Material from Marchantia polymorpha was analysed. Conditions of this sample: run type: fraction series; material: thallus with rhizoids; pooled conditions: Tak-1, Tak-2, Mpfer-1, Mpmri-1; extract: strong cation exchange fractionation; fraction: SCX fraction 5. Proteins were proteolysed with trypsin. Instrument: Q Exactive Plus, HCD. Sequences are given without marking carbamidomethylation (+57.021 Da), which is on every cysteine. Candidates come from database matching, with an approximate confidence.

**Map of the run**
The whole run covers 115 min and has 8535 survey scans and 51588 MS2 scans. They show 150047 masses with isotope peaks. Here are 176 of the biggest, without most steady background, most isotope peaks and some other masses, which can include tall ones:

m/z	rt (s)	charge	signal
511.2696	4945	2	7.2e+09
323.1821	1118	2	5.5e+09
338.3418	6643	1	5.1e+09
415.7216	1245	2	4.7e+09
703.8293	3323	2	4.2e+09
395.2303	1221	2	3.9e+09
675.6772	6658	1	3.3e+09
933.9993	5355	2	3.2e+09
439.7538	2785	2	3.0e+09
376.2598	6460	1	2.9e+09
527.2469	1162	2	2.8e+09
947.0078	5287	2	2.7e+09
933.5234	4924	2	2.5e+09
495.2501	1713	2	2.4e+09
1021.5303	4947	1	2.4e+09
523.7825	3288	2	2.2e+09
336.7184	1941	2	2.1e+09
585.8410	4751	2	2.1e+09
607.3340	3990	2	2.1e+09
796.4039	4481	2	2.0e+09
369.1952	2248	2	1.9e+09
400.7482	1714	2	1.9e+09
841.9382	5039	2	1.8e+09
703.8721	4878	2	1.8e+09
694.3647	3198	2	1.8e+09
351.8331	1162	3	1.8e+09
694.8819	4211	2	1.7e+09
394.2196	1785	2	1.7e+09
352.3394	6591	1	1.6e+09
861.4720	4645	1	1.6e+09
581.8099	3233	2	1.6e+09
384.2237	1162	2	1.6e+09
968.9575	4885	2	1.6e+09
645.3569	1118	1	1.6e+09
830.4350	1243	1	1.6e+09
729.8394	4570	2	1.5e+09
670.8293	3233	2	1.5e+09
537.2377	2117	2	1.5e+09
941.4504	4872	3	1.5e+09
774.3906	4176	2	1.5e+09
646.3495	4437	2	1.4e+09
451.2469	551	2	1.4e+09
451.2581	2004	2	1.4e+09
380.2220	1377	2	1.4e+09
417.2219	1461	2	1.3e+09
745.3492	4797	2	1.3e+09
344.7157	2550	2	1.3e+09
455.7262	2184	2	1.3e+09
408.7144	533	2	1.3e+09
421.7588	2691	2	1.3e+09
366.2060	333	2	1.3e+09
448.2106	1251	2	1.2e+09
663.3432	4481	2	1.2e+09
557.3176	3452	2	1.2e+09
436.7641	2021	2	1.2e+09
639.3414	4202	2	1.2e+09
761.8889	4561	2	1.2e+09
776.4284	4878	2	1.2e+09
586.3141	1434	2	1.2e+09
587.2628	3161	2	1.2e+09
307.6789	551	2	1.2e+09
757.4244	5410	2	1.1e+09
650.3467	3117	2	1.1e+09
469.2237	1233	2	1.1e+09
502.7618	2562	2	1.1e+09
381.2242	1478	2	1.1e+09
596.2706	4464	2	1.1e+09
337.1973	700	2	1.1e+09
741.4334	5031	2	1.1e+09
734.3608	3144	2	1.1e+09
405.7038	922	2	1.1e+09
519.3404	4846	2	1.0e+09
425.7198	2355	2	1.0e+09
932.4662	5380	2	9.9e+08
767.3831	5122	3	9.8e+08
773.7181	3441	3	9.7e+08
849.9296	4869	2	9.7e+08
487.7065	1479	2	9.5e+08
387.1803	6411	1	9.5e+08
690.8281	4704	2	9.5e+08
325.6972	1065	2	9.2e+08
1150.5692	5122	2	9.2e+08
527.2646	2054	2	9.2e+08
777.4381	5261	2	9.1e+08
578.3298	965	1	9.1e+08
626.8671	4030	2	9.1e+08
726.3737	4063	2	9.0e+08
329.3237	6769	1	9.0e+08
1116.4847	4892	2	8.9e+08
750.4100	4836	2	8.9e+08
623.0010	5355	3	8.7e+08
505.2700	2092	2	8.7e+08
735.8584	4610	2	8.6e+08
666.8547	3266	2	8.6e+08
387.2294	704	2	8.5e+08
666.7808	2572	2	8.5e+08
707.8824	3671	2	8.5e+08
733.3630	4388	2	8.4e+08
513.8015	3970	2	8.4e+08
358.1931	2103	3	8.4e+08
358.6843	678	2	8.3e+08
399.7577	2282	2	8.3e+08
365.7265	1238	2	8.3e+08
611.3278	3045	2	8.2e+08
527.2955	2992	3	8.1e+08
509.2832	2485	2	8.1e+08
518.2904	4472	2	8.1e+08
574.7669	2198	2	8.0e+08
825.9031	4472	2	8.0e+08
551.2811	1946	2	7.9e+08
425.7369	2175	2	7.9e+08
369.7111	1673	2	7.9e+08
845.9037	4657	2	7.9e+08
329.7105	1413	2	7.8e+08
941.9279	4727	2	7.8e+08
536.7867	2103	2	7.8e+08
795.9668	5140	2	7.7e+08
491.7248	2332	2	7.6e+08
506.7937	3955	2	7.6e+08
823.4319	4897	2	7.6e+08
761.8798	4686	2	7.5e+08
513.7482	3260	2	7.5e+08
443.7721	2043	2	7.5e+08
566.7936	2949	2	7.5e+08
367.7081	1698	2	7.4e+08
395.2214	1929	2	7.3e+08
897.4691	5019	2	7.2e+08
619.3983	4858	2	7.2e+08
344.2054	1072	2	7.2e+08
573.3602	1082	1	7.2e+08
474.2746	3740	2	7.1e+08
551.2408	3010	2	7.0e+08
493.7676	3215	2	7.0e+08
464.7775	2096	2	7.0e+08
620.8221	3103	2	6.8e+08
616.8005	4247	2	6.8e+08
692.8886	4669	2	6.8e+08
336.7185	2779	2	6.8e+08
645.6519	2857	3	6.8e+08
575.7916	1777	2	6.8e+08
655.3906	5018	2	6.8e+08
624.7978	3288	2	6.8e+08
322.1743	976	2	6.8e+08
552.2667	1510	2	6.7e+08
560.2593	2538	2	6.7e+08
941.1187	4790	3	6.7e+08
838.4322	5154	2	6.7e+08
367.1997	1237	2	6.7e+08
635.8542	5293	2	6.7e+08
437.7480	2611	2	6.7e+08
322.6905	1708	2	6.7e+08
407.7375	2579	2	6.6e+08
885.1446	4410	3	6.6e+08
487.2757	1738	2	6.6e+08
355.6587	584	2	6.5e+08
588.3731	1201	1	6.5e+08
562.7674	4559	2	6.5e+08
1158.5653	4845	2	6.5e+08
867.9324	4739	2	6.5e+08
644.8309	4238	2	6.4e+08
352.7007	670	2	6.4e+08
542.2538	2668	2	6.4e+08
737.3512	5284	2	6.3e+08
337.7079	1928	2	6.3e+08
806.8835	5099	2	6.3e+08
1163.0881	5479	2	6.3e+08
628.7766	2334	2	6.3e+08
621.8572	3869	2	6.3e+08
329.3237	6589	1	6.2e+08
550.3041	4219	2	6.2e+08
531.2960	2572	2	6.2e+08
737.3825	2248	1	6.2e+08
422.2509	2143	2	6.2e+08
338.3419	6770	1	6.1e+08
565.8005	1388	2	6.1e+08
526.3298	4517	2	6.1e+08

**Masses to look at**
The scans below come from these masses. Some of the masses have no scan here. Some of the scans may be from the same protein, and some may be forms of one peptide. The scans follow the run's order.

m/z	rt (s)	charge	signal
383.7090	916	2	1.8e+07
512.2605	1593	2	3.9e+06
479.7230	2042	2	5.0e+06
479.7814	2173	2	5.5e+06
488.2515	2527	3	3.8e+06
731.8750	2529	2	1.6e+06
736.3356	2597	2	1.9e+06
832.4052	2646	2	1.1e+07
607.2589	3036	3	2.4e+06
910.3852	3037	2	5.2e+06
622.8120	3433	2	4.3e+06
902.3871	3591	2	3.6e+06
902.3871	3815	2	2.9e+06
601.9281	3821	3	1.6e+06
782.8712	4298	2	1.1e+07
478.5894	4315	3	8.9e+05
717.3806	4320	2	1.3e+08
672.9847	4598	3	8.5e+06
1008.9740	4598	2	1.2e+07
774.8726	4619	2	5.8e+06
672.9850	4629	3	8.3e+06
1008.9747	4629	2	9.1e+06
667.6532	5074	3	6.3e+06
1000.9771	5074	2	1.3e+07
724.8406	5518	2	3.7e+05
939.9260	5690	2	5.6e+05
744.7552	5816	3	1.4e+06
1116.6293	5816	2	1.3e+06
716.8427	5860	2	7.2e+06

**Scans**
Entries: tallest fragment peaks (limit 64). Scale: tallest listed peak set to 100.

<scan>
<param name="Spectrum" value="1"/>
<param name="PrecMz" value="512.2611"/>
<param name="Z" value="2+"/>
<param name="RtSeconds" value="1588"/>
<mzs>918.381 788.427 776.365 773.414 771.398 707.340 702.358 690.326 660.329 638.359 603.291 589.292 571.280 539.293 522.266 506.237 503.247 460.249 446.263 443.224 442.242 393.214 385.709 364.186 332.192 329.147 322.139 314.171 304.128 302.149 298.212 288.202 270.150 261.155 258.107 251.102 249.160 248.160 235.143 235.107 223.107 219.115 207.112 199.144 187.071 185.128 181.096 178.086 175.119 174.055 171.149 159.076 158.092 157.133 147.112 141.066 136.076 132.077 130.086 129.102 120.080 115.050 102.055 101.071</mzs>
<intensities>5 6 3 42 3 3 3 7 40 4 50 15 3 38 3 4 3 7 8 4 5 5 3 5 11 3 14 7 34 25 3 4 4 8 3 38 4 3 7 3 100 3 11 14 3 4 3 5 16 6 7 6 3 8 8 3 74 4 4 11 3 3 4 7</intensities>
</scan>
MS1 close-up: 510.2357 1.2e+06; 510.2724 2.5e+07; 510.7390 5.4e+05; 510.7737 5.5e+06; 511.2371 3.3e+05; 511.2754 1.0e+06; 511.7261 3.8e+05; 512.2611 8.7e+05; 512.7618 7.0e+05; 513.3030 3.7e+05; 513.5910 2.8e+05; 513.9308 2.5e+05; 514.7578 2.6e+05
Peptide call: SYLAEQAGGK
ID confidence: high
Source protein: fructose-bisphosphatase (AXG93_2015s1180, A0A176W444)
Explained peaks: immonium Q = 101.07; immonium E = 102.06; GG internal = 115.05; y1-18 = 129.10; y1-17 = 130.09; immonium Y = 136.08; y1 = 147.11; LA-28 internal = 157.13; LA internal = 185.13; a2 = 223.11; b2 = 251.10; EQ internal = 258.11; y3 = 261.16; LAE internal = 314.17; AEQ internal = 329.15; y4 = 332.19; b3 = 364.19; y5-17 = 443.22; y5 = 460.25; y6-18 = 571.28; y6 = 589.29; y7 = 660.33; y8 = 773.41

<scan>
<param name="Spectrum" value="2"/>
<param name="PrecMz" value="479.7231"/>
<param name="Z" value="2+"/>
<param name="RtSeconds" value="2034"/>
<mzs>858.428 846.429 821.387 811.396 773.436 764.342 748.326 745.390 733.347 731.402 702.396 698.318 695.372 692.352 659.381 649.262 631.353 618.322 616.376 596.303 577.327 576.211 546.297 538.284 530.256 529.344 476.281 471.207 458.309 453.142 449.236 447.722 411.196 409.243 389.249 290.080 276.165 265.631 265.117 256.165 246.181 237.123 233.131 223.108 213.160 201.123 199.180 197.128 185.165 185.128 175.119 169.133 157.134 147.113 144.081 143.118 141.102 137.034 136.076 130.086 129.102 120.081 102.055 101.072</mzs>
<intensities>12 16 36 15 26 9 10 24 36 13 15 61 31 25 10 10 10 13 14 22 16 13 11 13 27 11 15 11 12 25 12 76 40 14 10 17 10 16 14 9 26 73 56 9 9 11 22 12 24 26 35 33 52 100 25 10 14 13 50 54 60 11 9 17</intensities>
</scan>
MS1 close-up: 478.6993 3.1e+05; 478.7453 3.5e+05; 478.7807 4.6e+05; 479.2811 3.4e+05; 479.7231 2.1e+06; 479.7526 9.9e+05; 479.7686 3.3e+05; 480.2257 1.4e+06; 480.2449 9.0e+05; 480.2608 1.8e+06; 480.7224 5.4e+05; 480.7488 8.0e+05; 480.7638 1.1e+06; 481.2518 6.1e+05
Peptide call: M[Oxidation]LCEYVK
ID confidence: high
Source protein: Serine/threonine-protein phosphatase (AXG93_3218s1140, A0A176WJC1)
Explained peaks: immonium E = 102.06; y1-18 = 129.10; y1-17 = 130.09; immonium Y = 136.08; y1 = 147.11; b2-64 = 197.13; a2 = 233.13; y2 = 246.18; y3 = 409.24; p-64^2 = 447.72; CEY internal = 453.14; p-17^2 = 471.21; y4 = 538.28; b5-64 = 649.26; y5 = 698.32; b6-64 = 748.33; y6 = 811.40

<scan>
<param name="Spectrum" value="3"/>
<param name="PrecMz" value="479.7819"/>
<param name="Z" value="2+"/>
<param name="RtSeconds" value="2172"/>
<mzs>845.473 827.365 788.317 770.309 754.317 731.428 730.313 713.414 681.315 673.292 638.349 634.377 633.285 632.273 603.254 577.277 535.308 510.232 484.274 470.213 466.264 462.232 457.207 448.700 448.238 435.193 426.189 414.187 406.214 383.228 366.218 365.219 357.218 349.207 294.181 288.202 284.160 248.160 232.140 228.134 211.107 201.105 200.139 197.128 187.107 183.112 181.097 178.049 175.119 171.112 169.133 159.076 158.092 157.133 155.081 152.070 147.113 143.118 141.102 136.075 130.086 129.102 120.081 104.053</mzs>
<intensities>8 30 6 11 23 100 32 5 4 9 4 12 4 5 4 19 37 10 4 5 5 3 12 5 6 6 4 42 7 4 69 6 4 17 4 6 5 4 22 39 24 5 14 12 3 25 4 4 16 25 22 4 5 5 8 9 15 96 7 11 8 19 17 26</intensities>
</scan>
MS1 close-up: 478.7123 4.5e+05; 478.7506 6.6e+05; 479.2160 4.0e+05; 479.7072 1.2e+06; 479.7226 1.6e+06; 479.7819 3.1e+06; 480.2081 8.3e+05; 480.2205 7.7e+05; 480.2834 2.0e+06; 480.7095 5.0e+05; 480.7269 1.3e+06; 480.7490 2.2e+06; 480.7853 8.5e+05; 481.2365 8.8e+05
Peptide call: INPVSVTTK
ID confidence: high
Source protein: Glycosyltransferase (Mp_3g20540, A0AAF6B2Y7)
Explained peaks: y1-18 = 129.10; y1-17 = 130.09; y1 = 147.11; a2 = 200.14; b2-17 = 211.11; b2 = 228.13; y2 = 248.16; PVS internal = 284.16; y3 = 349.21; y7^2 = 366.22; PVSV internal = 383.23; PVSVT internal = 484.27; y5 = 535.31; y6 = 634.38; y7-18 = 713.41; y7 = 731.43; y8 = 845.47
Probable second peptide in the scan: MPGYYDGR/2 at m/z 479.71, with y1 = 175.12; y2 = 232.14; y4 = 510.23; y5 = 673.29; y6 = 730.31; y7 = 827.37

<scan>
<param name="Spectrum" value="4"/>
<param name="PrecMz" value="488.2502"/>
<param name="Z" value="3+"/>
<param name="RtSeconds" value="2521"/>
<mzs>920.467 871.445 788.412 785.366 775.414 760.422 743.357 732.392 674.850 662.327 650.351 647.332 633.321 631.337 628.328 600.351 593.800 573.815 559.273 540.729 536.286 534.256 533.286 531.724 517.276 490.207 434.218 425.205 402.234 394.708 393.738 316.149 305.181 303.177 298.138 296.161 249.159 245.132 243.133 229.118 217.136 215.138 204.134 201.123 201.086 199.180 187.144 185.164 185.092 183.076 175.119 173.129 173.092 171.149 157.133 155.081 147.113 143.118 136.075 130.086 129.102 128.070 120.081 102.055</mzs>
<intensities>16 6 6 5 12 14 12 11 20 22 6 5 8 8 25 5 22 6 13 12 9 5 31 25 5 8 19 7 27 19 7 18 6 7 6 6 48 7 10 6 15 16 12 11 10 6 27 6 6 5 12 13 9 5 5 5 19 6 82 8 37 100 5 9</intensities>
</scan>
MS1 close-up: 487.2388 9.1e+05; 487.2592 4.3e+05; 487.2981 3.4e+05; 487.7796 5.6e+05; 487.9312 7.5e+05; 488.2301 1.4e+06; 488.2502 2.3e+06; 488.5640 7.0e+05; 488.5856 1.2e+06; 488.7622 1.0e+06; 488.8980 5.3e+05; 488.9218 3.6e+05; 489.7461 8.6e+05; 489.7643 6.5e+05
Peptide call: YIDSLKDPEPTGK
ID confidence: high
Source protein: fructose-bisphosphatase (AXG93_2015s1180, A0A176W444)
Explained peaks: immonium E = 102.06; y1-18 = 129.10; y1-17 = 130.09; immonium Y = 136.08; y1 = 147.11; y2 = 204.13; a2 = 249.16; IDS-18 internal = 298.14; y3 = 305.18; IDS internal = 316.15; y4 = 402.23; PEPT internal = 425.21; y10^2 = 536.29; y11^2 = 593.80; y6 = 628.33; y7 = 743.36; y8 = 871.45

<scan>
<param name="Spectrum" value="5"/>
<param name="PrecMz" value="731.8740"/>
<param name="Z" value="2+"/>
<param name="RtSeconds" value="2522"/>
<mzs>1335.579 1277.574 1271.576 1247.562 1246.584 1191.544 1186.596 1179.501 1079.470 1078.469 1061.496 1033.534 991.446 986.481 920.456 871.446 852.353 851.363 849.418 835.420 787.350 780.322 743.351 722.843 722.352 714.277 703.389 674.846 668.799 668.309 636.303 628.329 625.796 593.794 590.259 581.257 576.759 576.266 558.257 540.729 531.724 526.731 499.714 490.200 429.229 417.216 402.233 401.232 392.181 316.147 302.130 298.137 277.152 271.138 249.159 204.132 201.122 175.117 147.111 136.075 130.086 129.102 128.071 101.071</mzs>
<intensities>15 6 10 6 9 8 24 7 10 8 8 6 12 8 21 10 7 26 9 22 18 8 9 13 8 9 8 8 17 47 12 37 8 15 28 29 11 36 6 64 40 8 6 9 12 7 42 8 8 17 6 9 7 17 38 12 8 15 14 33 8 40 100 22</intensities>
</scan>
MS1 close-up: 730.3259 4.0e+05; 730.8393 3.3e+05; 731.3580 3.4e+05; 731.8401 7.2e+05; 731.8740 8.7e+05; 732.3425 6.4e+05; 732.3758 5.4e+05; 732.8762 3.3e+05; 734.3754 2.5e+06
The same neutral mass as scan 4, in a different charge state and at about the same time. Shared peaks include scan 4's y1, y2, y4, y6, y7, y8 and y11^2.
Peptide call: YIDSLKDPEPTGK
ID confidence: high
Source protein: fructose-bisphosphatase (AXG93_2015s1180, A0A176W444)
Explained peaks: y1-18 = 129.10; y1-17 = 130.09; immonium Y = 136.08; y1 = 147.11; y2 = 204.13; a2 = 249.16; b2 = 277.15; IDS-18 internal = 298.14; IDS internal = 316.15; b3 = 392.18; y4 = 402.23; IDSL internal = 429.23; y11^2 = 593.79; y6 = 628.33; y7 = 743.35; b7 = 835.42; y8 = 871.45; b9 = 1061.50; y11 = 1186.60

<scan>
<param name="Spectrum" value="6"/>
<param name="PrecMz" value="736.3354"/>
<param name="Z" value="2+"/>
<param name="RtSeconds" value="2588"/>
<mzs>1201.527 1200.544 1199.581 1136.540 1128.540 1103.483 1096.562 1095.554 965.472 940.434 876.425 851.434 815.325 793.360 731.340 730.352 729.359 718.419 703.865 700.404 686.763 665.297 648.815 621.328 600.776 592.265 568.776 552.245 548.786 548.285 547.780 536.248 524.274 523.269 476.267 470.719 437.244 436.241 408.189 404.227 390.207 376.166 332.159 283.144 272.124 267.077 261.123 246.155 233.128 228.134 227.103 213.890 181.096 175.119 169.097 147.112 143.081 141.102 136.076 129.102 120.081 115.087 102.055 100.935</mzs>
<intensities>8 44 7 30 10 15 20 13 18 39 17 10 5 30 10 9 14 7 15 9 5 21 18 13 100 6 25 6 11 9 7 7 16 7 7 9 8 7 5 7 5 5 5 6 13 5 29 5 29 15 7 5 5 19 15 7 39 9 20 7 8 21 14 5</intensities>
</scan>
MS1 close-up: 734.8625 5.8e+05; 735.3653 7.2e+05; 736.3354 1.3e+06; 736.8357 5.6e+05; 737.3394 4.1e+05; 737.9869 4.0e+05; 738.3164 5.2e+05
Peptide call: AAEPYFQNM[Oxidation]ASAR
ID confidence: high
Source protein: Glycosyltransferase (Mp_3g20540, A0AAF6B2Y7)
Explained peaks: immonium E = 102.06; a2 = 115.09; immonium F = 120.08; immonium Y = 136.08; b2 = 143.08; y1 = 175.12; EP internal = 227.10; PY-28 internal = 233.13; y2 = 246.16; PY internal = 261.12; b3 = 272.12; y4 = 404.23; PYF internal = 408.19; y8^2 = 470.72; PYFQ internal = 536.25; y9^2 = 552.25; y10-64^2 = 568.78; y10-17^2 = 592.27; y10^2 = 600.78; y6 = 665.30; y7-64 = 729.36; y7 = 793.36; y8-64 = 876.43; y8 = 940.43; y9 = 1103.48; y10-64 = 1136.54; y10 = 1200.54

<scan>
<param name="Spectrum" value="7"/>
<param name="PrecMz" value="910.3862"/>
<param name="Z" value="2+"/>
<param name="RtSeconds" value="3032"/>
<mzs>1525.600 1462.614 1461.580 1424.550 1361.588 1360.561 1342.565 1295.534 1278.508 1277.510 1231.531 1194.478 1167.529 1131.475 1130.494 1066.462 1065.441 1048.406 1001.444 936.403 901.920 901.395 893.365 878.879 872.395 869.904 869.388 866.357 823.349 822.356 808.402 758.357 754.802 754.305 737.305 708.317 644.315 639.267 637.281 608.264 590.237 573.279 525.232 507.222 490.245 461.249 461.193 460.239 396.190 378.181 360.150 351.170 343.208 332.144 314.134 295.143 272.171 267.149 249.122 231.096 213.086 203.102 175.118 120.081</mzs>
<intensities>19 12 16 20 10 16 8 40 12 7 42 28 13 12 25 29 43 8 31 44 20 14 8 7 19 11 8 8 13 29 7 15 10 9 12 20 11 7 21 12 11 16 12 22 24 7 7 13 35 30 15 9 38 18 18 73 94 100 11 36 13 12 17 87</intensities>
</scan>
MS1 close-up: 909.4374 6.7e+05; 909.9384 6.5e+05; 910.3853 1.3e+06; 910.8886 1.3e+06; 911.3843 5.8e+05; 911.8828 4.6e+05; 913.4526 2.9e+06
Peptide call: FFTETEENNAM[Oxidation]M[Oxidation]APR
ID confidence: high
Source protein: Serine/threonine-protein phosphatase (AXG93_3218s1140, A0A176WJC1)
Explained peaks: immonium F = 120.08; y1 = 175.12; TE-28 internal = 203.10; TE-18 internal = 213.09; TE internal = 231.10; FT internal = 249.12; a2 = 267.15; y2 = 272.17; b2 = 295.14; TET-18 internal = 314.13; TET internal = 332.14; y3 = 343.21; b3-18 = 378.18; b3 = 396.19; y4 = 490.25; b4-18 = 507.22; b4 = 525.23; y5-64 = 573.28; b5-18 = 608.26; y5 = 637.28; y11-18^2 = 639.27; y6-64 = 644.32; y6 = 708.32; b6-18 = 737.31; y13-18^2 = 754.31; y13-17^2 = 754.80; y7-64 = 758.36; y7 = 822.36; b7-18 = 866.36; y8 = 936.40; y9-64 = 1001.44; y9-17 = 1048.41; y9 = 1065.44; y10-64 = 1130.49; y10 = 1194.48; y11-64 = 1231.53; y11-18 = 1277.51; y11-17 = 1278.51; y11 = 1295.53

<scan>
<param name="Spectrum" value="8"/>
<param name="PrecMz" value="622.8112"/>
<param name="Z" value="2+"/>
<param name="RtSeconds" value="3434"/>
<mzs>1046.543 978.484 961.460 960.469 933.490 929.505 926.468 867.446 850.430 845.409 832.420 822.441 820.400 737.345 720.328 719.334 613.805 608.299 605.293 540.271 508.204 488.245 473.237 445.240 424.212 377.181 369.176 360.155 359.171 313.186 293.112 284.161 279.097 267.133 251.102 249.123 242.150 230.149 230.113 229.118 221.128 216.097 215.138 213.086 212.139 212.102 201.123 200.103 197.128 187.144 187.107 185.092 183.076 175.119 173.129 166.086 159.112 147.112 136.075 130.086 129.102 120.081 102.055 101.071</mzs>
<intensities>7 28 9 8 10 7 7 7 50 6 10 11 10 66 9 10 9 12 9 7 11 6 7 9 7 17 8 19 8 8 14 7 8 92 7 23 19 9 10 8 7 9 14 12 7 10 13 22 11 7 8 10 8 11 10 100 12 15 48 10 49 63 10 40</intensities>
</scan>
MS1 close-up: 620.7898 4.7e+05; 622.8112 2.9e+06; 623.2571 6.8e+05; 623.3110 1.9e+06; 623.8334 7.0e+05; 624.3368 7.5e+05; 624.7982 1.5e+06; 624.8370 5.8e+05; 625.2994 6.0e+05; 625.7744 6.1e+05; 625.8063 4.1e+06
Peptide call: KTSQYEIQTF
ID confidence: high
Source protein: fructose-bisphosphatase (AXG93_2015s1180, A0A176W444)
Explained peaks: immonium Q = 101.07; immonium E = 102.06; immonium F = 120.08; immonium Y = 136.08; y1 = 166.09; QT-18 internal = 212.10; b2-18 = 212.14; SQ internal = 216.10; QT internal = 230.11; b2 = 230.15; IQ internal = 242.15; y2-18 = 249.12; y2 = 267.13; YE internal = 293.11; b6^2 = 369.18; y3-18 = 377.18; b4 = 445.24; SQYE internal = 508.20; b9^2 = 540.27; b5 = 608.30; p-18^2 = 613.81; b6-18 = 719.33; b6 = 737.35; b7-18 = 832.42; b7 = 850.43; b8-18 = 960.47; b8-17 = 961.46; b8 = 978.48

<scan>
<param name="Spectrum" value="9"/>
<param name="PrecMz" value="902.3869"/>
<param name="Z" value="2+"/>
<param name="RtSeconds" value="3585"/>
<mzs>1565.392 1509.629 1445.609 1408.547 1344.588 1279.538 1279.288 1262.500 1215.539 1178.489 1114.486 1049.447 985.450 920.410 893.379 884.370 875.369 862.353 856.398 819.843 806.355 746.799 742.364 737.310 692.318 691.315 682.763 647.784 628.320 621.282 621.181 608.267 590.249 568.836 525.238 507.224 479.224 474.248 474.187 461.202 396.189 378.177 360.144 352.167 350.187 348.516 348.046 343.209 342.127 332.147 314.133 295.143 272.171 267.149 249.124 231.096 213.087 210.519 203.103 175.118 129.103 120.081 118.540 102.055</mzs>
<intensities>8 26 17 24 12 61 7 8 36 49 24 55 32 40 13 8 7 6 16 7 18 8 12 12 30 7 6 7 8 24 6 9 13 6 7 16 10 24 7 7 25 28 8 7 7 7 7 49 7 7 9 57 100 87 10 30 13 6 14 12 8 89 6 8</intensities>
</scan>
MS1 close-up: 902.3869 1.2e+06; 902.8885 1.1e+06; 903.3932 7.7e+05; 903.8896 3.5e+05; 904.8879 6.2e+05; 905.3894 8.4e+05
Relative to scan 7, the neutral mass is about 16.00 Da lighter. Recurring here: scan 7's b2, b3, b4, y1, y2 and y3. Moved by the same mass: scan 7's y4 to 474.25, y5 to 621.28, y6 to 692.32, y7 to 806.36, y8 to 920.41.
Peptide call: FFTETEENNAM[Oxidation]MAPR
ID confidence: fairly high
Source protein: Serine/threonine-protein phosphatase (AXG93_3218s1140, A0A176WJC1)
Explained peaks: immonium E = 102.06; immonium F = 120.08; y1 = 175.12; TE-28 internal = 203.10; TE-18 internal = 213.09; TE internal = 231.10; FT internal = 249.12; a2 = 267.15; y2 = 272.17; b2 = 295.14; TET-18 internal = 314.13; TET internal = 332.15; y3 = 343.21; b3-18 = 378.18; b3 = 396.19; y4 = 474.25; b4-18 = 507.22; b4 = 525.24; b5-18 = 608.27; y5 = 621.28; y6-64 = 628.32; y6 = 692.32; b6-18 = 737.31; y7-64 = 742.36; y13-17^2 = 746.80; y7 = 806.36; y14-18^2 = 819.84; b7 = 884.37; p-18^2 = 893.38; y8 = 920.41; y9-64 = 985.45; y9 = 1049.45; y10-64 = 1114.49; y10 = 1178.49; y11-64 = 1215.54; y11-17 = 1262.50; y11 = 1279.54; y12-64 = 1344.59; y13 = 1509.63

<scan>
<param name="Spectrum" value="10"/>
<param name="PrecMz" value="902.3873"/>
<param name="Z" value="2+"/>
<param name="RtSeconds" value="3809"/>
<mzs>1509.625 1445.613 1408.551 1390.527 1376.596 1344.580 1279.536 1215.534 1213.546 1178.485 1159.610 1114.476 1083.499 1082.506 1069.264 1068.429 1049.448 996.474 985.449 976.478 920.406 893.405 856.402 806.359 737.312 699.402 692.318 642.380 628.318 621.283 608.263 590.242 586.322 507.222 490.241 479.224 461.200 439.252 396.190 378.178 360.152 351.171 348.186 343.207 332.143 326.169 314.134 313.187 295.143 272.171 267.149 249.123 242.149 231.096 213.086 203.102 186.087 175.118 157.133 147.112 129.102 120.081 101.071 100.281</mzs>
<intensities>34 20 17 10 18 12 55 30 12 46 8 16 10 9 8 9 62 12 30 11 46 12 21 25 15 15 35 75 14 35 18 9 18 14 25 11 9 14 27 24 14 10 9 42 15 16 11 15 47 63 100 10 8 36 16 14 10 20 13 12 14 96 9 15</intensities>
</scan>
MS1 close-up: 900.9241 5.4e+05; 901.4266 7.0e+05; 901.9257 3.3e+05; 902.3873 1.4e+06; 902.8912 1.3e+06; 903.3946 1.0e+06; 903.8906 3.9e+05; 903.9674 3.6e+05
The same precursor as scan 9, but 4 min later. A modification may sit on another residue here, which would move the fragments between the two sites. The peaks in common include scan 9's y5, y6, y7, y8, y9, y10, y11 and y13.
Peptide call: FFTETEENNAMM[Oxidation]APR
ID confidence: fairly high
Source protein: Serine/threonine-protein phosphatase (AXG93_3218s1140, A0A176WJC1)
Explained peaks: immonium F = 120.08; y1 = 175.12; NA internal = 186.09; TE-28 internal = 203.10; TE-18 internal = 213.09; TE internal = 231.10; FT internal = 249.12; a2 = 267.15; y2 = 272.17; b2 = 295.14; TET-18 internal = 314.13; TET internal = 332.14; y3 = 343.21; b3-18 = 378.18; b3 = 396.19; y4 = 490.24; b4-18 = 507.22; b5-18 = 608.26; y5 = 621.28; y6-64 = 628.32; y6 = 692.32; b6-18 = 737.31; y7 = 806.36; y8-64 = 856.40; y8 = 920.41; y9-64 = 985.45; y9 = 1049.45; y10 = 1178.49; y11-64 = 1215.53; y11 = 1279.54; y12-64 = 1344.58; y13 = 1509.63

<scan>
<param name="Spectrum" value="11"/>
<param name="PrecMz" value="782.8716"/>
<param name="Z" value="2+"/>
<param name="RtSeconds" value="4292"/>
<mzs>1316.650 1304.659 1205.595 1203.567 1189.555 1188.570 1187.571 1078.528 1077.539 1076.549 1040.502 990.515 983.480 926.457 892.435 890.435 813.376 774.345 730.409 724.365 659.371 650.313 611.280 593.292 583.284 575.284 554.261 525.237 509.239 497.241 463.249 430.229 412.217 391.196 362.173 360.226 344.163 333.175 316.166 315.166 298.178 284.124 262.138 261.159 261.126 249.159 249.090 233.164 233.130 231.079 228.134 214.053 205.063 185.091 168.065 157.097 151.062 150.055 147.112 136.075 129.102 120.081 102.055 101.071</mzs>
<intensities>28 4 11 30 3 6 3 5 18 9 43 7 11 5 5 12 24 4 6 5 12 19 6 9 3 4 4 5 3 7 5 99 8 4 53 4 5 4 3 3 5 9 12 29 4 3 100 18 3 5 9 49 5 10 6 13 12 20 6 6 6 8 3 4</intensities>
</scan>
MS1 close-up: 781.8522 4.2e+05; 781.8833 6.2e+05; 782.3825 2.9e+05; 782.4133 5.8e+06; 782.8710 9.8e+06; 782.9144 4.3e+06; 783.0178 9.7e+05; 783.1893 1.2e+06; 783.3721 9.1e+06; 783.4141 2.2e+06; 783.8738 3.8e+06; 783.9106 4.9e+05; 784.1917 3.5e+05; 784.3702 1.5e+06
Peptide call: TM[Oxidation]LYGGIYGYPADK
ID confidence: high
Source protein: fructose-bisphosphatase (AXG93_2015s1180, A0A176W444)
Explained peaks: y1-18 = 129.10; immonium Y = 136.08; y1 = 147.11; b2-64 = 185.09; GGI internal = 228.13; b2-18 = 231.08; M[Oxidation]L-28 internal = 233.13; b2 = 249.09; M[Oxidation]L internal = 261.13; y2 = 262.14; PAD internal = 284.12; b3-64 = 298.18; y3-18 = 315.17; y3 = 333.18; b3-18 = 344.16; b3 = 362.17; LYGG internal = 391.20; y4-18 = 412.22; y4 = 430.23; a4 = 497.24; b4 = 525.24; y5-18 = 575.28; y5 = 593.29; y6 = 650.31; y7 = 813.38; y8 = 926.46; y9 = 983.48; y10 = 1040.50; y11 = 1203.57; y12 = 1316.65

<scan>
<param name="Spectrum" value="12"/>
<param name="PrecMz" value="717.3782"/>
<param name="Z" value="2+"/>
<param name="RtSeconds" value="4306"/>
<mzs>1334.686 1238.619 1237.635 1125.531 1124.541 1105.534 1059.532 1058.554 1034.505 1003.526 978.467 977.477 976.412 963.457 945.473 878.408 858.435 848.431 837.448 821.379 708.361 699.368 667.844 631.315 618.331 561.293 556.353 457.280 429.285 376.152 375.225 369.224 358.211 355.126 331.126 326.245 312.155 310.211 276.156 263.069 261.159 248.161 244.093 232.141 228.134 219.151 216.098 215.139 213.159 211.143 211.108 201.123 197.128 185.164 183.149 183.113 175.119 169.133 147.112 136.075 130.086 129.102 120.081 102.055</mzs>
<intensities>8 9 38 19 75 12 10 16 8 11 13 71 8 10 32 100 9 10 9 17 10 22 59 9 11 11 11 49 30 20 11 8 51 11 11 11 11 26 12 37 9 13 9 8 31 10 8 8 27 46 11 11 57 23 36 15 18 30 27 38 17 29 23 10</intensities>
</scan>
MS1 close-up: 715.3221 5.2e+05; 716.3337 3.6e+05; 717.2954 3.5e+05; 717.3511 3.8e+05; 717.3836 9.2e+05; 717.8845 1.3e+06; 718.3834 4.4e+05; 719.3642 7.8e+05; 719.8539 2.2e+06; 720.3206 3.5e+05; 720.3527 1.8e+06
Peptide call: VPLFVGSTEEVEK
ID confidence: high
Source protein: fructose-bisphosphatase (AXG93_2015s1180, A0A176W444)
Explained peaks: immonium E = 102.06; immonium F = 120.08; y1-18 = 129.10; y1-17 = 130.09; y1 = 147.11; a2 = 169.13; PL-28 internal = 183.15; b2 = 197.13; PL internal = 211.14; LF internal = 261.16; y2 = 276.16; b3 = 310.21; PLF internal = 358.21; y3 = 375.23; a4 = 429.29; b4 = 457.28; b5 = 556.35; y12^2 = 667.84; p-18^2 = 708.36; y7 = 821.38; y8 = 878.41; y9 = 977.48; b10 = 1059.53; y10 = 1124.54; y11 = 1237.64; y12 = 1334.69

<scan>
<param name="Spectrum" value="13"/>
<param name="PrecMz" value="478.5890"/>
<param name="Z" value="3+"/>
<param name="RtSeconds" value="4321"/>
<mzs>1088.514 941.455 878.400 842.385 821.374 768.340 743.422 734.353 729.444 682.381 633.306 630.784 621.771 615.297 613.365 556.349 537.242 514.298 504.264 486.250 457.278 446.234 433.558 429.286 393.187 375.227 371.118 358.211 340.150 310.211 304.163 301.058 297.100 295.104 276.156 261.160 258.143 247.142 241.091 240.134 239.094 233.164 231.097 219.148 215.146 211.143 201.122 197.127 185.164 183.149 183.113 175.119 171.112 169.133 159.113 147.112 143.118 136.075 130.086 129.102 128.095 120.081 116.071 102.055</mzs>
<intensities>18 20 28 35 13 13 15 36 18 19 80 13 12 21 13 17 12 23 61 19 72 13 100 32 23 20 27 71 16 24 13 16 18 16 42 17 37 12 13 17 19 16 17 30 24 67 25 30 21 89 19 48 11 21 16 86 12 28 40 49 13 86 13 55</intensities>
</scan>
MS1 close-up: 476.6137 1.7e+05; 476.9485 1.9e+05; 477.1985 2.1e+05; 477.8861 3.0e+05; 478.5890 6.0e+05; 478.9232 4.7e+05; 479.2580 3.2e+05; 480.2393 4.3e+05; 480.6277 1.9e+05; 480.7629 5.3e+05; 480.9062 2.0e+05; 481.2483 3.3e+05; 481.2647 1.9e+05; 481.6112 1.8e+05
Same neutral mass as scan 12, in a different charge state and at about the same time. Recurring here: that scan's b2, b3, b4, b5, y1, y2 and y8.
Peptide call: VPLFVGSTEEVEK
ID confidence: high
Source protein: fructose-bisphosphatase (AXG93_2015s1180, A0A176W444)
Explained peaks: immonium E = 102.06; immonium F = 120.08; y1-18 = 129.10; y1-17 = 130.09; y1 = 147.11; a2 = 169.13; b2 = 197.13; y2-18 = 258.14; y2 = 276.16; FVG internal = 304.16; b3 = 310.21; PLF internal = 358.21; a4 = 429.29; b4 = 457.28; y4-18 = 486.25; y4 = 504.26; PLFVG internal = 514.30; b5 = 556.35; b6 = 613.37; y5-18 = 615.30; y5 = 633.31; y6 = 734.35; y8 = 878.40

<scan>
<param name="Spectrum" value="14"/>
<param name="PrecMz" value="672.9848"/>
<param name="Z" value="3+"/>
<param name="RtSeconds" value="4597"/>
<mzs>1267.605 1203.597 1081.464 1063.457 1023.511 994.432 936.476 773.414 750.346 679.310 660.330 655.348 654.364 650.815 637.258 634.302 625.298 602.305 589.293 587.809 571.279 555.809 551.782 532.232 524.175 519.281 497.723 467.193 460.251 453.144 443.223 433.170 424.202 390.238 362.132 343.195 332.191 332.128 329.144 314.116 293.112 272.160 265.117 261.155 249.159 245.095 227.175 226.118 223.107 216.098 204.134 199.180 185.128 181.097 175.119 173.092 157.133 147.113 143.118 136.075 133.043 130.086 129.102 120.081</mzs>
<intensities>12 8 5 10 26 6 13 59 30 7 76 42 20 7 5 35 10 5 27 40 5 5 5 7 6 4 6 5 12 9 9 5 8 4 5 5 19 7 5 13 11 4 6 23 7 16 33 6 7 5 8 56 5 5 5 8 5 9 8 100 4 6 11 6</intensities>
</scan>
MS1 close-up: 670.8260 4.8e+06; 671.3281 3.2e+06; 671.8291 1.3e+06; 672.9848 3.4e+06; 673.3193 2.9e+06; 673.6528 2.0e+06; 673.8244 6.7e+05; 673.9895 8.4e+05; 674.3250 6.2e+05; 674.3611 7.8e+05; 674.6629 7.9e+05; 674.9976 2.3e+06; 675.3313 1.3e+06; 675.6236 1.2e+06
Relative to scan 1, the neutral mass is about 993.42 Da heavier. Recurring here: scan 1's y1, y3, y4, y5, y6, y7 and y8.
Peptide call: LLYECAPM[Oxidation]SYLAEQAGGK
ID confidence: high
Source protein: fructose-bisphosphatase (AXG93_2015s1180, A0A176W444)
Explained peaks: y1-18 = 129.10; y1-17 = 130.09; immonium C(cam) = 133.04; immonium Y = 136.08; y1 = 147.11; LA-28 internal = 157.13; LA internal = 185.13; a2 = 199.18; y2 = 204.13; b2 = 227.18; PM[Oxidation] internal = 245.10; y3 = 261.16; YE-28 internal = 265.12; YE internal = 293.11; PM[Oxidation]S-18 internal = 314.12; AEQ internal = 329.14; PM[Oxidation]S internal = 332.13; y4 = 332.19; b3 = 390.24; y5-17 = 443.22; YEC internal = 453.14; y5 = 460.25; b4 = 519.28; y6-18 = 571.28; y6 = 589.29; y12-64^2 = 602.31; y12-18^2 = 625.30; y12^2 = 634.30; y7 = 660.33; b5 = 679.31; b6 = 750.35; y8 = 773.41; y9 = 936.48; b8 = 994.43; y10 = 1023.51; b9-18 = 1063.46; b9 = 1081.46; y12-64 = 1203.60; y12 = 1267.61

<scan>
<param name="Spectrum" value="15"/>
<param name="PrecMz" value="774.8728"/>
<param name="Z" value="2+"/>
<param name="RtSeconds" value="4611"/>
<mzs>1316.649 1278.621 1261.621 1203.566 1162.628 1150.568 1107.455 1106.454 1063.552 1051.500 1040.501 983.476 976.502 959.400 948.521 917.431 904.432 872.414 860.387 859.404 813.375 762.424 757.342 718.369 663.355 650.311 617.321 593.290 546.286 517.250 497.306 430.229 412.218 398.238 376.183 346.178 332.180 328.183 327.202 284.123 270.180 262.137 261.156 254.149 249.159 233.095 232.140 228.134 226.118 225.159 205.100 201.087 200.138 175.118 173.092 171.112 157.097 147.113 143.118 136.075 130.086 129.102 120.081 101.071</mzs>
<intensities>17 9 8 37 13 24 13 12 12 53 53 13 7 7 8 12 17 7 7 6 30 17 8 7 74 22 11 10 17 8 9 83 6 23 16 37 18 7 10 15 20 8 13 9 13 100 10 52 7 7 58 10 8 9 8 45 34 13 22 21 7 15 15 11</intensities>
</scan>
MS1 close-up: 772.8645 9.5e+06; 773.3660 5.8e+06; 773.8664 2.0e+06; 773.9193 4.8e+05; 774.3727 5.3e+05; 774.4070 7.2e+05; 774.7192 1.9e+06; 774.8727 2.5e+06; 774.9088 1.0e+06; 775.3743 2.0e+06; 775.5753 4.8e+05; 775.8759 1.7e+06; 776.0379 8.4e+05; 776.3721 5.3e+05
Compared with scan 11, this peptide measures about 16.00 Da lighter. Shared peaks include scan 11's y4, y5, y6, y7, y9, y10, y11 and y12. Shifted by that mass: scan 11's b2 to 233.10, b3 to 346.18.
Peptide call: TMLYGGIYGYPADK
ID confidence: high
Source protein: fructose-bisphosphatase (AXG93_2015s1180, A0A176W444)
Explained peaks: y1-18 = 129.10; y1-17 = 130.09; immonium Y = 136.08; y1 = 147.11; a2 = 205.10; GGI internal = 228.13; b2 = 233.10; y2 = 262.14; PAD internal = 284.12; b3 = 346.18; y4-18 = 412.22; y4 = 430.23; y5 = 593.29; y6 = 650.31; y7 = 813.38; y9 = 983.48; y10 = 1040.50; y11 = 1203.57; y12 = 1316.65
Probable second peptide in the scan: AVVQVFEGTAGIDNK/2 at m/z 774.41, with b2 = 171.11; y2 = 261.16; b3 = 270.18; y3 = 376.18; b4 = 398.24; b5 = 497.31; y5 = 546.29; y6 = 617.32; y7 = 718.37; y9 = 904.43; y10 = 1051.50; y11 = 1150.57; y12 = 1278.62

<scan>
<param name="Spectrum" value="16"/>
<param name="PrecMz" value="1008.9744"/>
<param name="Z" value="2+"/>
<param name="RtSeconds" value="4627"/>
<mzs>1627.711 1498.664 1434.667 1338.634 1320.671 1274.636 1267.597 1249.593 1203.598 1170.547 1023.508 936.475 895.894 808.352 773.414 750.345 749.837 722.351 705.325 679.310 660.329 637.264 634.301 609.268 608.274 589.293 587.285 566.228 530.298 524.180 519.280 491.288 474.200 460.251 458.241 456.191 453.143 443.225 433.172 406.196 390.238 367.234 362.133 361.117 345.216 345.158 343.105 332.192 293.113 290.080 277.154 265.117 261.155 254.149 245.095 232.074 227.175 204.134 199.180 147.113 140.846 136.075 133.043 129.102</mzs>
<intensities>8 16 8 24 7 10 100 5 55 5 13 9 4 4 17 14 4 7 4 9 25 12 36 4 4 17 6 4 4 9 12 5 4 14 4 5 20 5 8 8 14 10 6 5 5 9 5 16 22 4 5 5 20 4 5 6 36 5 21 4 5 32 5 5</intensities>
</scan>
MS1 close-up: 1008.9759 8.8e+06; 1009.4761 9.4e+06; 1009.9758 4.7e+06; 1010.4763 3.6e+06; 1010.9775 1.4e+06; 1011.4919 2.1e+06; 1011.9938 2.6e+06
Same neutral mass as scan 14, in a different charge state. Shared peaks include that scan's y5, y6, y7, y8, y9, y10, y12 and y12^2.
Peptide call: LLYECAPM[Oxidation]SYLAEQAGGK
ID confidence: high
Source protein: fructose-bisphosphatase (AXG93_2015s1180, A0A176W444)
Explained peaks: y1-18 = 129.10; immonium C(cam) = 133.04; immonium Y = 136.08; y1 = 147.11; a2 = 199.18; y2 = 204.13; b2 = 227.18; CA internal = 232.07; PM[Oxidation] internal = 245.10; y3 = 261.16; YE-28 internal = 265.12; LY internal = 277.15; EC internal = 290.08; YE internal = 293.11; y4 = 332.19; ECA-18 internal = 343.11; ECA internal = 361.12; b3 = 390.24; LYE internal = 406.20; y5-17 = 443.23; YEC internal = 453.14; y5 = 460.25; a4 = 491.29; b4 = 519.28; YECA internal = 524.18; LYEC internal = 566.23; y6 = 589.29; PM[Oxidation]SYL internal = 608.27; y12^2 = 634.30; y7 = 660.33; b5 = 679.31; a6 = 722.35; y14^2 = 749.84; b6 = 750.35; y8 = 773.41; y16^2 = 895.89; y9 = 936.48; y10 = 1023.51; y11 = 1170.55; y12-64 = 1203.60; y12-18 = 1249.59; y12 = 1267.60; y13-64 = 1274.64; y13 = 1338.63; y14-64 = 1434.67; y14 = 1498.66; y15 = 1627.71

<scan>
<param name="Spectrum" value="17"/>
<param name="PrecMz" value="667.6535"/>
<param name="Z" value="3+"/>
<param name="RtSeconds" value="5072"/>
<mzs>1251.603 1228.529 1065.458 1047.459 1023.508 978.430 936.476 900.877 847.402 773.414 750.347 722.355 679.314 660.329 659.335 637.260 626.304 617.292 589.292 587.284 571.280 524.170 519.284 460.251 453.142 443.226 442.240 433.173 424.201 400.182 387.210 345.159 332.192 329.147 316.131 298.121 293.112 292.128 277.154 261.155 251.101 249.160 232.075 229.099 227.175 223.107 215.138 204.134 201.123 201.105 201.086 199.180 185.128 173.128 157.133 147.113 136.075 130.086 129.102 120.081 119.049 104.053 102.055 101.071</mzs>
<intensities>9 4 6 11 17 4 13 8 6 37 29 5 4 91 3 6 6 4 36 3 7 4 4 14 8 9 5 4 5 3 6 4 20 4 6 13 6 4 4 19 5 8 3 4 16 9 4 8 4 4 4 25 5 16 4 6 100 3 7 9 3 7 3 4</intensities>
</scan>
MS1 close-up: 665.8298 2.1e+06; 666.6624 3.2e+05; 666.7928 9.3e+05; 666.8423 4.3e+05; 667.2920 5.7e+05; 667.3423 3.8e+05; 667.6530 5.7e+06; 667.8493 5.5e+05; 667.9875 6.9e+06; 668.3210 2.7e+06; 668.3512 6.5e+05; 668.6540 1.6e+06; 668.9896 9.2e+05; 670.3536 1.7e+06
Compared with scan 14, the neutral mass is about 15.99 Da lighter. The peaks in common include scan 14's y3, y4, y5, y6, y7, y8, y9 and y10. Moved by the same mass, divided by the ion's charge: that scan's y12 to 1251.60, y12^2 to 626.30.
Peptide call: LLYECAPMSYLAEQAGGK
ID confidence: high
Source protein: fructose-bisphosphatase (AXG93_2015s1180, A0A176W444)
Explained peaks: immonium Q = 101.07; immonium E = 102.06; immonium M = 104.05; y1-18 = 129.10; y1-17 = 130.09; immonium Y = 136.08; y1 = 147.11; LA-28 internal = 157.13; LA internal = 185.13; a2 = 199.18; AE internal = 201.09; PM-28 internal = 201.11; y2 = 204.13; SY-28 internal = 223.11; b2 = 227.18; PM internal = 229.10; CA internal = 232.08; LY-28 internal = 249.16; SY internal = 251.10; y3 = 261.16; LY internal = 277.15; YE internal = 293.11; PMS-18 internal = 298.12; PMS internal = 316.13; AEQ internal = 329.15; y4 = 332.19; y8^2 = 387.21; AEQA internal = 400.18; y5-17 = 443.23; YEC internal = 453.14; y5 = 460.25; b4 = 519.28; y6-18 = 571.28; y6 = 589.29; y12-18^2 = 617.29; y12^2 = 626.30; y7 = 660.33; b5 = 679.31; a6 = 722.36; b6 = 750.35; y8 = 773.41; b7 = 847.40; y9 = 936.48; y10 = 1023.51; b9-18 = 1047.46; b10 = 1228.53; y12 = 1251.60

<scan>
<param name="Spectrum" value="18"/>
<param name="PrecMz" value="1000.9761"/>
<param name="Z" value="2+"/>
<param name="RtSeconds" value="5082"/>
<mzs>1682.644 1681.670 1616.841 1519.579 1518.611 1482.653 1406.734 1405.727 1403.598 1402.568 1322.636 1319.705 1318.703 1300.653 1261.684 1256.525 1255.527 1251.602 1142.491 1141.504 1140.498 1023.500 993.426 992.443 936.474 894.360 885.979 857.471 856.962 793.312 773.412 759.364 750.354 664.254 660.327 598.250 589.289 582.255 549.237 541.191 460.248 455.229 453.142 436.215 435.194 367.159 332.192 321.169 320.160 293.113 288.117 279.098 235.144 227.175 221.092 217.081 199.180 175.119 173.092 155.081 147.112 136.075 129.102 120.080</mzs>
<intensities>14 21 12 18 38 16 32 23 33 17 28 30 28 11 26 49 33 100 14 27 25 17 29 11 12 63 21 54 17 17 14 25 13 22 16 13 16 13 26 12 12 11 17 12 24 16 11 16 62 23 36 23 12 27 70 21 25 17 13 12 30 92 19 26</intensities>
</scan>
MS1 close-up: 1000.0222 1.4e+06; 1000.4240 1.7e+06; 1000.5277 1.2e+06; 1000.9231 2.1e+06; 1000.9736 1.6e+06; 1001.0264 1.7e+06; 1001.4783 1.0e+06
Same neutral mass as scan 17, in a different charge state and at about the same time. Shared peaks include that scan's y4, y5, y6, y7, y8, y9, y10 and y12.
Peptide call: LLYECAPMSYLAEQAGGK
ID confidence: high
Source protein: fructose-bisphosphatase (AXG93_2015s1180, A0A176W444)
Explained peaks: y1-18 = 129.10; immonium Y = 136.08; y1 = 147.11; a2 = 199.18; b2 = 227.18; y4 = 332.19; YEC internal = 453.14; y5 = 460.25; y6 = 589.29; y7 = 660.33; b6 = 750.35; y8 = 773.41; y9 = 936.47; y10 = 1023.50; y12 = 1251.60; y13 = 1322.64; y14 = 1482.65
Probable second peptide in the scan: YGVYDFDFVTEDNCQK/2 at m/z 1000.42, with b2 = 221.09; b3 = 320.16; b5 = 598.25; y6 = 793.31; y7 = 894.36; y8 = 993.43; y9 = 1140.50; y10 = 1255.53

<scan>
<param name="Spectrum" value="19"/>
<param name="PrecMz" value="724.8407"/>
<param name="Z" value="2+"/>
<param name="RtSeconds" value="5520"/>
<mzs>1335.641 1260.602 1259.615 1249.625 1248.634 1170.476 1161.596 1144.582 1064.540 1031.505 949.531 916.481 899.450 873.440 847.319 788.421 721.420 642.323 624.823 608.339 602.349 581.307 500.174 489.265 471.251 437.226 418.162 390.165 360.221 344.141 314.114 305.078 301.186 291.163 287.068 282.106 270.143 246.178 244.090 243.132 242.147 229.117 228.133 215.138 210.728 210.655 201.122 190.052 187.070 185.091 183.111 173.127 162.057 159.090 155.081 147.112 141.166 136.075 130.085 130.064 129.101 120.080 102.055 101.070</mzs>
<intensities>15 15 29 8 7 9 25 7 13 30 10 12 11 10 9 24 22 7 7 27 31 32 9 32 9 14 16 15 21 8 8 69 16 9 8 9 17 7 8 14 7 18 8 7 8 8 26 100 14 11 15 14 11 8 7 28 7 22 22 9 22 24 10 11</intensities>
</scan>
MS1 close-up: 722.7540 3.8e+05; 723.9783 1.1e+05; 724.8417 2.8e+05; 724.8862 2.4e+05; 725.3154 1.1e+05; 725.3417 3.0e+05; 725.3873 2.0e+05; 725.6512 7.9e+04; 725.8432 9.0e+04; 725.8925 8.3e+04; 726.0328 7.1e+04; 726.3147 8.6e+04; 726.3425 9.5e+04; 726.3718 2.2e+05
Peptide call: [Acetyl]-M[Oxidation]DLDQWIENVK
ID confidence: high
Source protein: Serine/threonine-protein phosphatase (AXG93_3218s1140, A0A176WJC1)
Explained peaks: immonium Q = 101.07; immonium E = 102.06; y1-18 = 129.10; y1-17 = 130.09; y1 = 147.11; immonium W = 159.09; a1 = 162.06; b1 = 190.05; IE-28 internal = 215.14; DL internal = 229.12; IE internal = 243.13; DQ internal = 244.09; y2 = 246.18; b2-18 = 287.07; b2 = 305.08; DLD internal = 344.14; y3 = 360.22; a3 = 390.17; b3 = 418.16; y4-18 = 471.25; y4 = 489.27; y5 = 602.35; y6 = 788.42; b6 = 847.32; y7-17 = 899.45; y7 = 916.48; y8 = 1031.51; y9 = 1144.58; y10 = 1259.62
Probable second peptide in the scan: ISSPDDILGLFGSK/2 at m/z 724.89, with b2 = 201.12; y3 = 291.16; y6 = 608.34; y7 = 721.42; y9 = 949.53; y12 = 1248.63

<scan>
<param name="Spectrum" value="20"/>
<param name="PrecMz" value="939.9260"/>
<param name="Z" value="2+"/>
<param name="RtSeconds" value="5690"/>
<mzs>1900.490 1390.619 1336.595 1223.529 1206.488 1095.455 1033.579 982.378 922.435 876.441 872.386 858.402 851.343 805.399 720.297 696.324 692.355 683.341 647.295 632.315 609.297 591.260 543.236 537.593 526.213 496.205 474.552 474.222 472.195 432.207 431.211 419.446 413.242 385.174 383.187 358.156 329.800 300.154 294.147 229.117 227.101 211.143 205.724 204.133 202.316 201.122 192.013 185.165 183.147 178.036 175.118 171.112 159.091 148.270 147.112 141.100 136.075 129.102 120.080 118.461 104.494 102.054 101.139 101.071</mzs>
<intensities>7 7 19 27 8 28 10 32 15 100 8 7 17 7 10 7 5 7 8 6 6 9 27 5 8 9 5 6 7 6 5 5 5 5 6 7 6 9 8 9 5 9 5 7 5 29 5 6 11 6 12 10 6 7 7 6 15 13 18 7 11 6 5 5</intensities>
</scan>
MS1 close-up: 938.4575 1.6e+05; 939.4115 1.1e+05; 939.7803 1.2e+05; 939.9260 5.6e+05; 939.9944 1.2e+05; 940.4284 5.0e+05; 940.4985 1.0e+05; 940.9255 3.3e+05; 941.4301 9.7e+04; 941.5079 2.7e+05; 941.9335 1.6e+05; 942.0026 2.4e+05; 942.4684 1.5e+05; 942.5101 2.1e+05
Peptide call: DIENALQLMMEEEEGK
ID confidence: high
Source protein: Glycosyltransferase (Mp_3g20540, A0AAF6B2Y7)
Explained peaks: immonium Q = 101.07; immonium E = 102.05; y1-18 = 129.10; y1 = 147.11; a2 = 201.12; y2 = 204.13; b2 = 229.12; b3 = 358.16; b4 = 472.20; b5-17 = 526.21; b5 = 543.24; y5 = 591.26; y6 = 720.30; y7 = 851.34; y8 = 982.38; y9 = 1095.46; y10-17 = 1206.49; y10 = 1223.53; y11 = 1336.60; y12-17 = 1390.62

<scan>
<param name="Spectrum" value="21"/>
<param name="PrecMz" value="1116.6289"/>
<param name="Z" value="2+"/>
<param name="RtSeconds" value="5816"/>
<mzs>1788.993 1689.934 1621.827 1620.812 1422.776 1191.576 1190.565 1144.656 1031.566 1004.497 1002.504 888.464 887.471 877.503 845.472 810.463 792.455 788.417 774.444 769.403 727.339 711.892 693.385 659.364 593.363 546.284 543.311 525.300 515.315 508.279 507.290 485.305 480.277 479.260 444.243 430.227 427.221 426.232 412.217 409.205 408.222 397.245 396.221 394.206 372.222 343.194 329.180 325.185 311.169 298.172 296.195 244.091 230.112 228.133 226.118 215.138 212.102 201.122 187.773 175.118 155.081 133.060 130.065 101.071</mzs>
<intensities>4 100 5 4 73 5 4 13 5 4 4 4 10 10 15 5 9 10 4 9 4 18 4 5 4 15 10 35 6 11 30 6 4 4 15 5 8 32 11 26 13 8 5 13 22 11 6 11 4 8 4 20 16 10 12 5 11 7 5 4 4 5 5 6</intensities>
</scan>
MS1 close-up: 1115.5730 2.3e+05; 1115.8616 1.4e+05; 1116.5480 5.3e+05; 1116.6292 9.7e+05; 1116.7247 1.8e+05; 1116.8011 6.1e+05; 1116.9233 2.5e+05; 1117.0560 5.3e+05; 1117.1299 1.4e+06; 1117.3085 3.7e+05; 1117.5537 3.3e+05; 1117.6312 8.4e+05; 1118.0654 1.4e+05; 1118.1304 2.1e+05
Peptide call: QTITVPGLPPLLDVELPNSTK
ID confidence: high
Source protein: Glycosyltransferase (Mp_3g20540, A0AAF6B2Y7)
Explained peaks: a1 = 101.07; PG internal = 155.08; TV internal = 201.12; b2-18 = 212.10; TI internal = 215.14; b2 = 230.11; TVP internal = 298.17; b3-18 = 325.19; b3 = 343.19; LPNS internal = 412.22; b4-18 = 426.23; b4-17 = 427.22; b4 = 444.24; a5 = 515.32; b5-18 = 525.30; b5 = 543.31; y5 = 546.28; y6 = 659.36; y13^2 = 711.89; y7 = 788.42; b8-18 = 792.46; b8 = 810.46; y16^2 = 845.47; y8 = 887.47; y9 = 1002.50; y13 = 1422.78; y16 = 1689.93; y17 = 1788.99

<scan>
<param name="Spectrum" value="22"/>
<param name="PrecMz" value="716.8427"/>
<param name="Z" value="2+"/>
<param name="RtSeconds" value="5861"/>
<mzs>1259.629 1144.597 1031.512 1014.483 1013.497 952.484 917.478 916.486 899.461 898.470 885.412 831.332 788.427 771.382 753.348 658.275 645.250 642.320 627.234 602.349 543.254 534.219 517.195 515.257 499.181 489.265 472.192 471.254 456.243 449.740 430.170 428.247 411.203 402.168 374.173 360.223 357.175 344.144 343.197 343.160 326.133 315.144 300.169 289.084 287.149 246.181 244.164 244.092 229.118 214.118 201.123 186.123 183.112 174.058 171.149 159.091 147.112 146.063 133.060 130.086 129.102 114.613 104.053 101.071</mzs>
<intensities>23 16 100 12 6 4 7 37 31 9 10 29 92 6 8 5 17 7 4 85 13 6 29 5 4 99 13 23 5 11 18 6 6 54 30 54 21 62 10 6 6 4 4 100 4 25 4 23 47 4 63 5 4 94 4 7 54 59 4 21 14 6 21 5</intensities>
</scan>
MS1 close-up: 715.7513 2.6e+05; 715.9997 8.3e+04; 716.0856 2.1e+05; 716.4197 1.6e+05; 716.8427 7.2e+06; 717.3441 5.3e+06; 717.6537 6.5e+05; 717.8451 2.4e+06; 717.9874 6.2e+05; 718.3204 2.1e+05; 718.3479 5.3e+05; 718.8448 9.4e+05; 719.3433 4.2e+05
Against scan 19, this peptide measures about 16.00 Da lighter. Recurring here: scan 19's y3, y4, y5, y6, y7, y8, y9 and y10. Moved by the same mass: that scan's b1 to 174.06, b2 to 289.08, b3 to 402.17, b6 to 831.33.
Peptide call: [Acetyl]-MDLDQWIENVK
ID confidence: high
Source protein: Serine/threonine-protein phosphatase (AXG93_3218s1140, A0A176WJC1)
Explained peaks: immonium Q = 101.07; immonium M = 104.05; y1-18 = 129.10; y1-17 = 130.09; a1 = 146.06; y1 = 147.11; immonium W = 159.09; b1 = 174.06; NV-28 internal = 186.12; DL-28 internal = 201.12; NV internal = 214.12; DL internal = 229.12; DQ internal = 244.09; y2 = 246.18; QW-28 internal = 287.15; b2 = 289.08; WI internal = 300.17; QW internal = 315.14; ENV internal = 343.16; y3-17 = 343.20; DLD internal = 344.14; LDQ internal = 357.18; y3 = 360.22; a3 = 374.17; b3 = 402.17; DQW internal = 430.17; y7-18^2 = 449.74; IENV internal = 456.24; y4-18 = 471.25; y4 = 489.27; b4-18 = 499.18; b4 = 517.20; LDQW internal = 543.25; y5 = 602.35; b5 = 645.25; y6 = 788.43; b6 = 831.33; y7-18 = 898.47; y7-17 = 899.46; y7 = 916.49; y8-18 = 1013.50; y8-17 = 1014.48; y8 = 1031.51; y9 = 1144.60; y10 = 1259.63

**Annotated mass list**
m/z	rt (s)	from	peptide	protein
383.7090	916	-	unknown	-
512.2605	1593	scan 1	SYLAEQAGGK	fructose-bisphosphatase (A0A176W444)
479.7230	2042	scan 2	M[Oxidation]LCEYVK	Serine/threonine-protein phosphatase (A0A176WJC1)
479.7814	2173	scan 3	INPVSVTTK	Glycosyltransferase (A0AAF6B2Y7)
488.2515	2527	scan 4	YIDSLKDPEPTGK	fructose-bisphosphatase (A0A176W444)
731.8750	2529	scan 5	YIDSLKDPEPTGK	fructose-bisphosphatase (A0A176W444)
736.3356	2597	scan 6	AAEPYFQNM[Oxidation]ASAR	Glycosyltransferase (A0AAF6B2Y7)
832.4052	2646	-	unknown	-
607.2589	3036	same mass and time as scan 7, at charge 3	FFTETEENNAM[Oxidation]M[Oxidation]APR	Serine/threonine-protein phosphatase (A0A176WJC1)
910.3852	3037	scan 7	FFTETEENNAM[Oxidation]M[Oxidation]APR	Serine/threonine-protein phosphatase (A0A176WJC1)
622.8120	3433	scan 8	KTSQYEIQTF	fructose-bisphosphatase (A0A176W444)
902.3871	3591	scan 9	FFTETEENNAM[Oxidation]MAPR	Serine/threonine-protein phosphatase (A0A176WJC1)
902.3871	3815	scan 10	FFTETEENNAMM[Oxidation]APR	Serine/threonine-protein phosphatase (A0A176WJC1)
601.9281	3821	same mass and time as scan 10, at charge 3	FFTETEENNAMM[Oxidation]APR	Serine/threonine-protein phosphatase (A0A176WJC1)
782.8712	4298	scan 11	TM[Oxidation]LYGGIYGYPADK	fructose-bisphosphatase (A0A176W444)
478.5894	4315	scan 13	VPLFVGSTEEVEK	fructose-bisphosphatase (A0A176W444)
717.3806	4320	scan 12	VPLFVGSTEEVEK	fructose-bisphosphatase (A0A176W444)
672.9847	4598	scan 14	LLYECAPM[Oxidation]SYLAEQAGGK	fructose-bisphosphatase (A0A176W444)
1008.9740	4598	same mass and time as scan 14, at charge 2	LLYECAPM[Oxidation]SYLAEQAGGK	fructose-bisphosphatase (A0A176W444)
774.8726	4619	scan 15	TMLYGGIYGYPADK	fructose-bisphosphatase (A0A176W444)
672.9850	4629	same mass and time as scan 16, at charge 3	LLYECAPM[Oxidation]SYLAEQAGGK	fructose-bisphosphatase (A0A176W444)
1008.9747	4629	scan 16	LLYECAPM[Oxidation]SYLAEQAGGK	fructose-bisphosphatase (A0A176W444)
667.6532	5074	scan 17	LLYECAPMSYLAEQAGGK	fructose-bisphosphatase (A0A176W444)
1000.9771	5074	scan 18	LLYECAPMSYLAEQAGGK	fructose-bisphosphatase (A0A176W444)
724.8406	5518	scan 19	[Acetyl]-M[Oxidation]DLDQWIENVK	Serine/threonine-protein phosphatase (A0A176WJC1)
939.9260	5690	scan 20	DIENALQLMMEEEEGK	Glycosyltransferase (A0AAF6B2Y7)
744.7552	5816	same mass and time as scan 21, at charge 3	QTITVPGLPPLLDVELPNSTK	Glycosyltransferase (A0AAF6B2Y7)
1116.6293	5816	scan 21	QTITVPGLPPLLDVELPNSTK	Glycosyltransferase (A0AAF6B2Y7)
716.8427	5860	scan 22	[Acetyl]-MDLDQWIENVK	Serine/threonine-protein phosphatase (A0A176WJC1)

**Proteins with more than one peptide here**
- Scans 1, 4, 5, 8, 11, 12, 13, 14, 15, 16, 17 and 18: 6 peptides of fructose-bisphosphatase (AXG93_2015s1180, A0A176W444). These scans cover residues 88-97, 324-336, 353-366, 375-392 and 412-424 of its 431 residues.
- Scans 2, 7, 9, 10, 19 and 22: 3 peptides of Serine/threonine-protein phosphatase (AXG93_3218s1140, A0A176WJC1). These scans cover residues 1-11, 23-29 and 282-296 of its 303 residues.
- Scans 3, 6, 20 and 21: 4 peptides of Glycosyltransferase (Mp_3g20540, A0AAF6B2Y7). These scans cover residues 116-128, 198-227 and 438-453 of its 490 residues.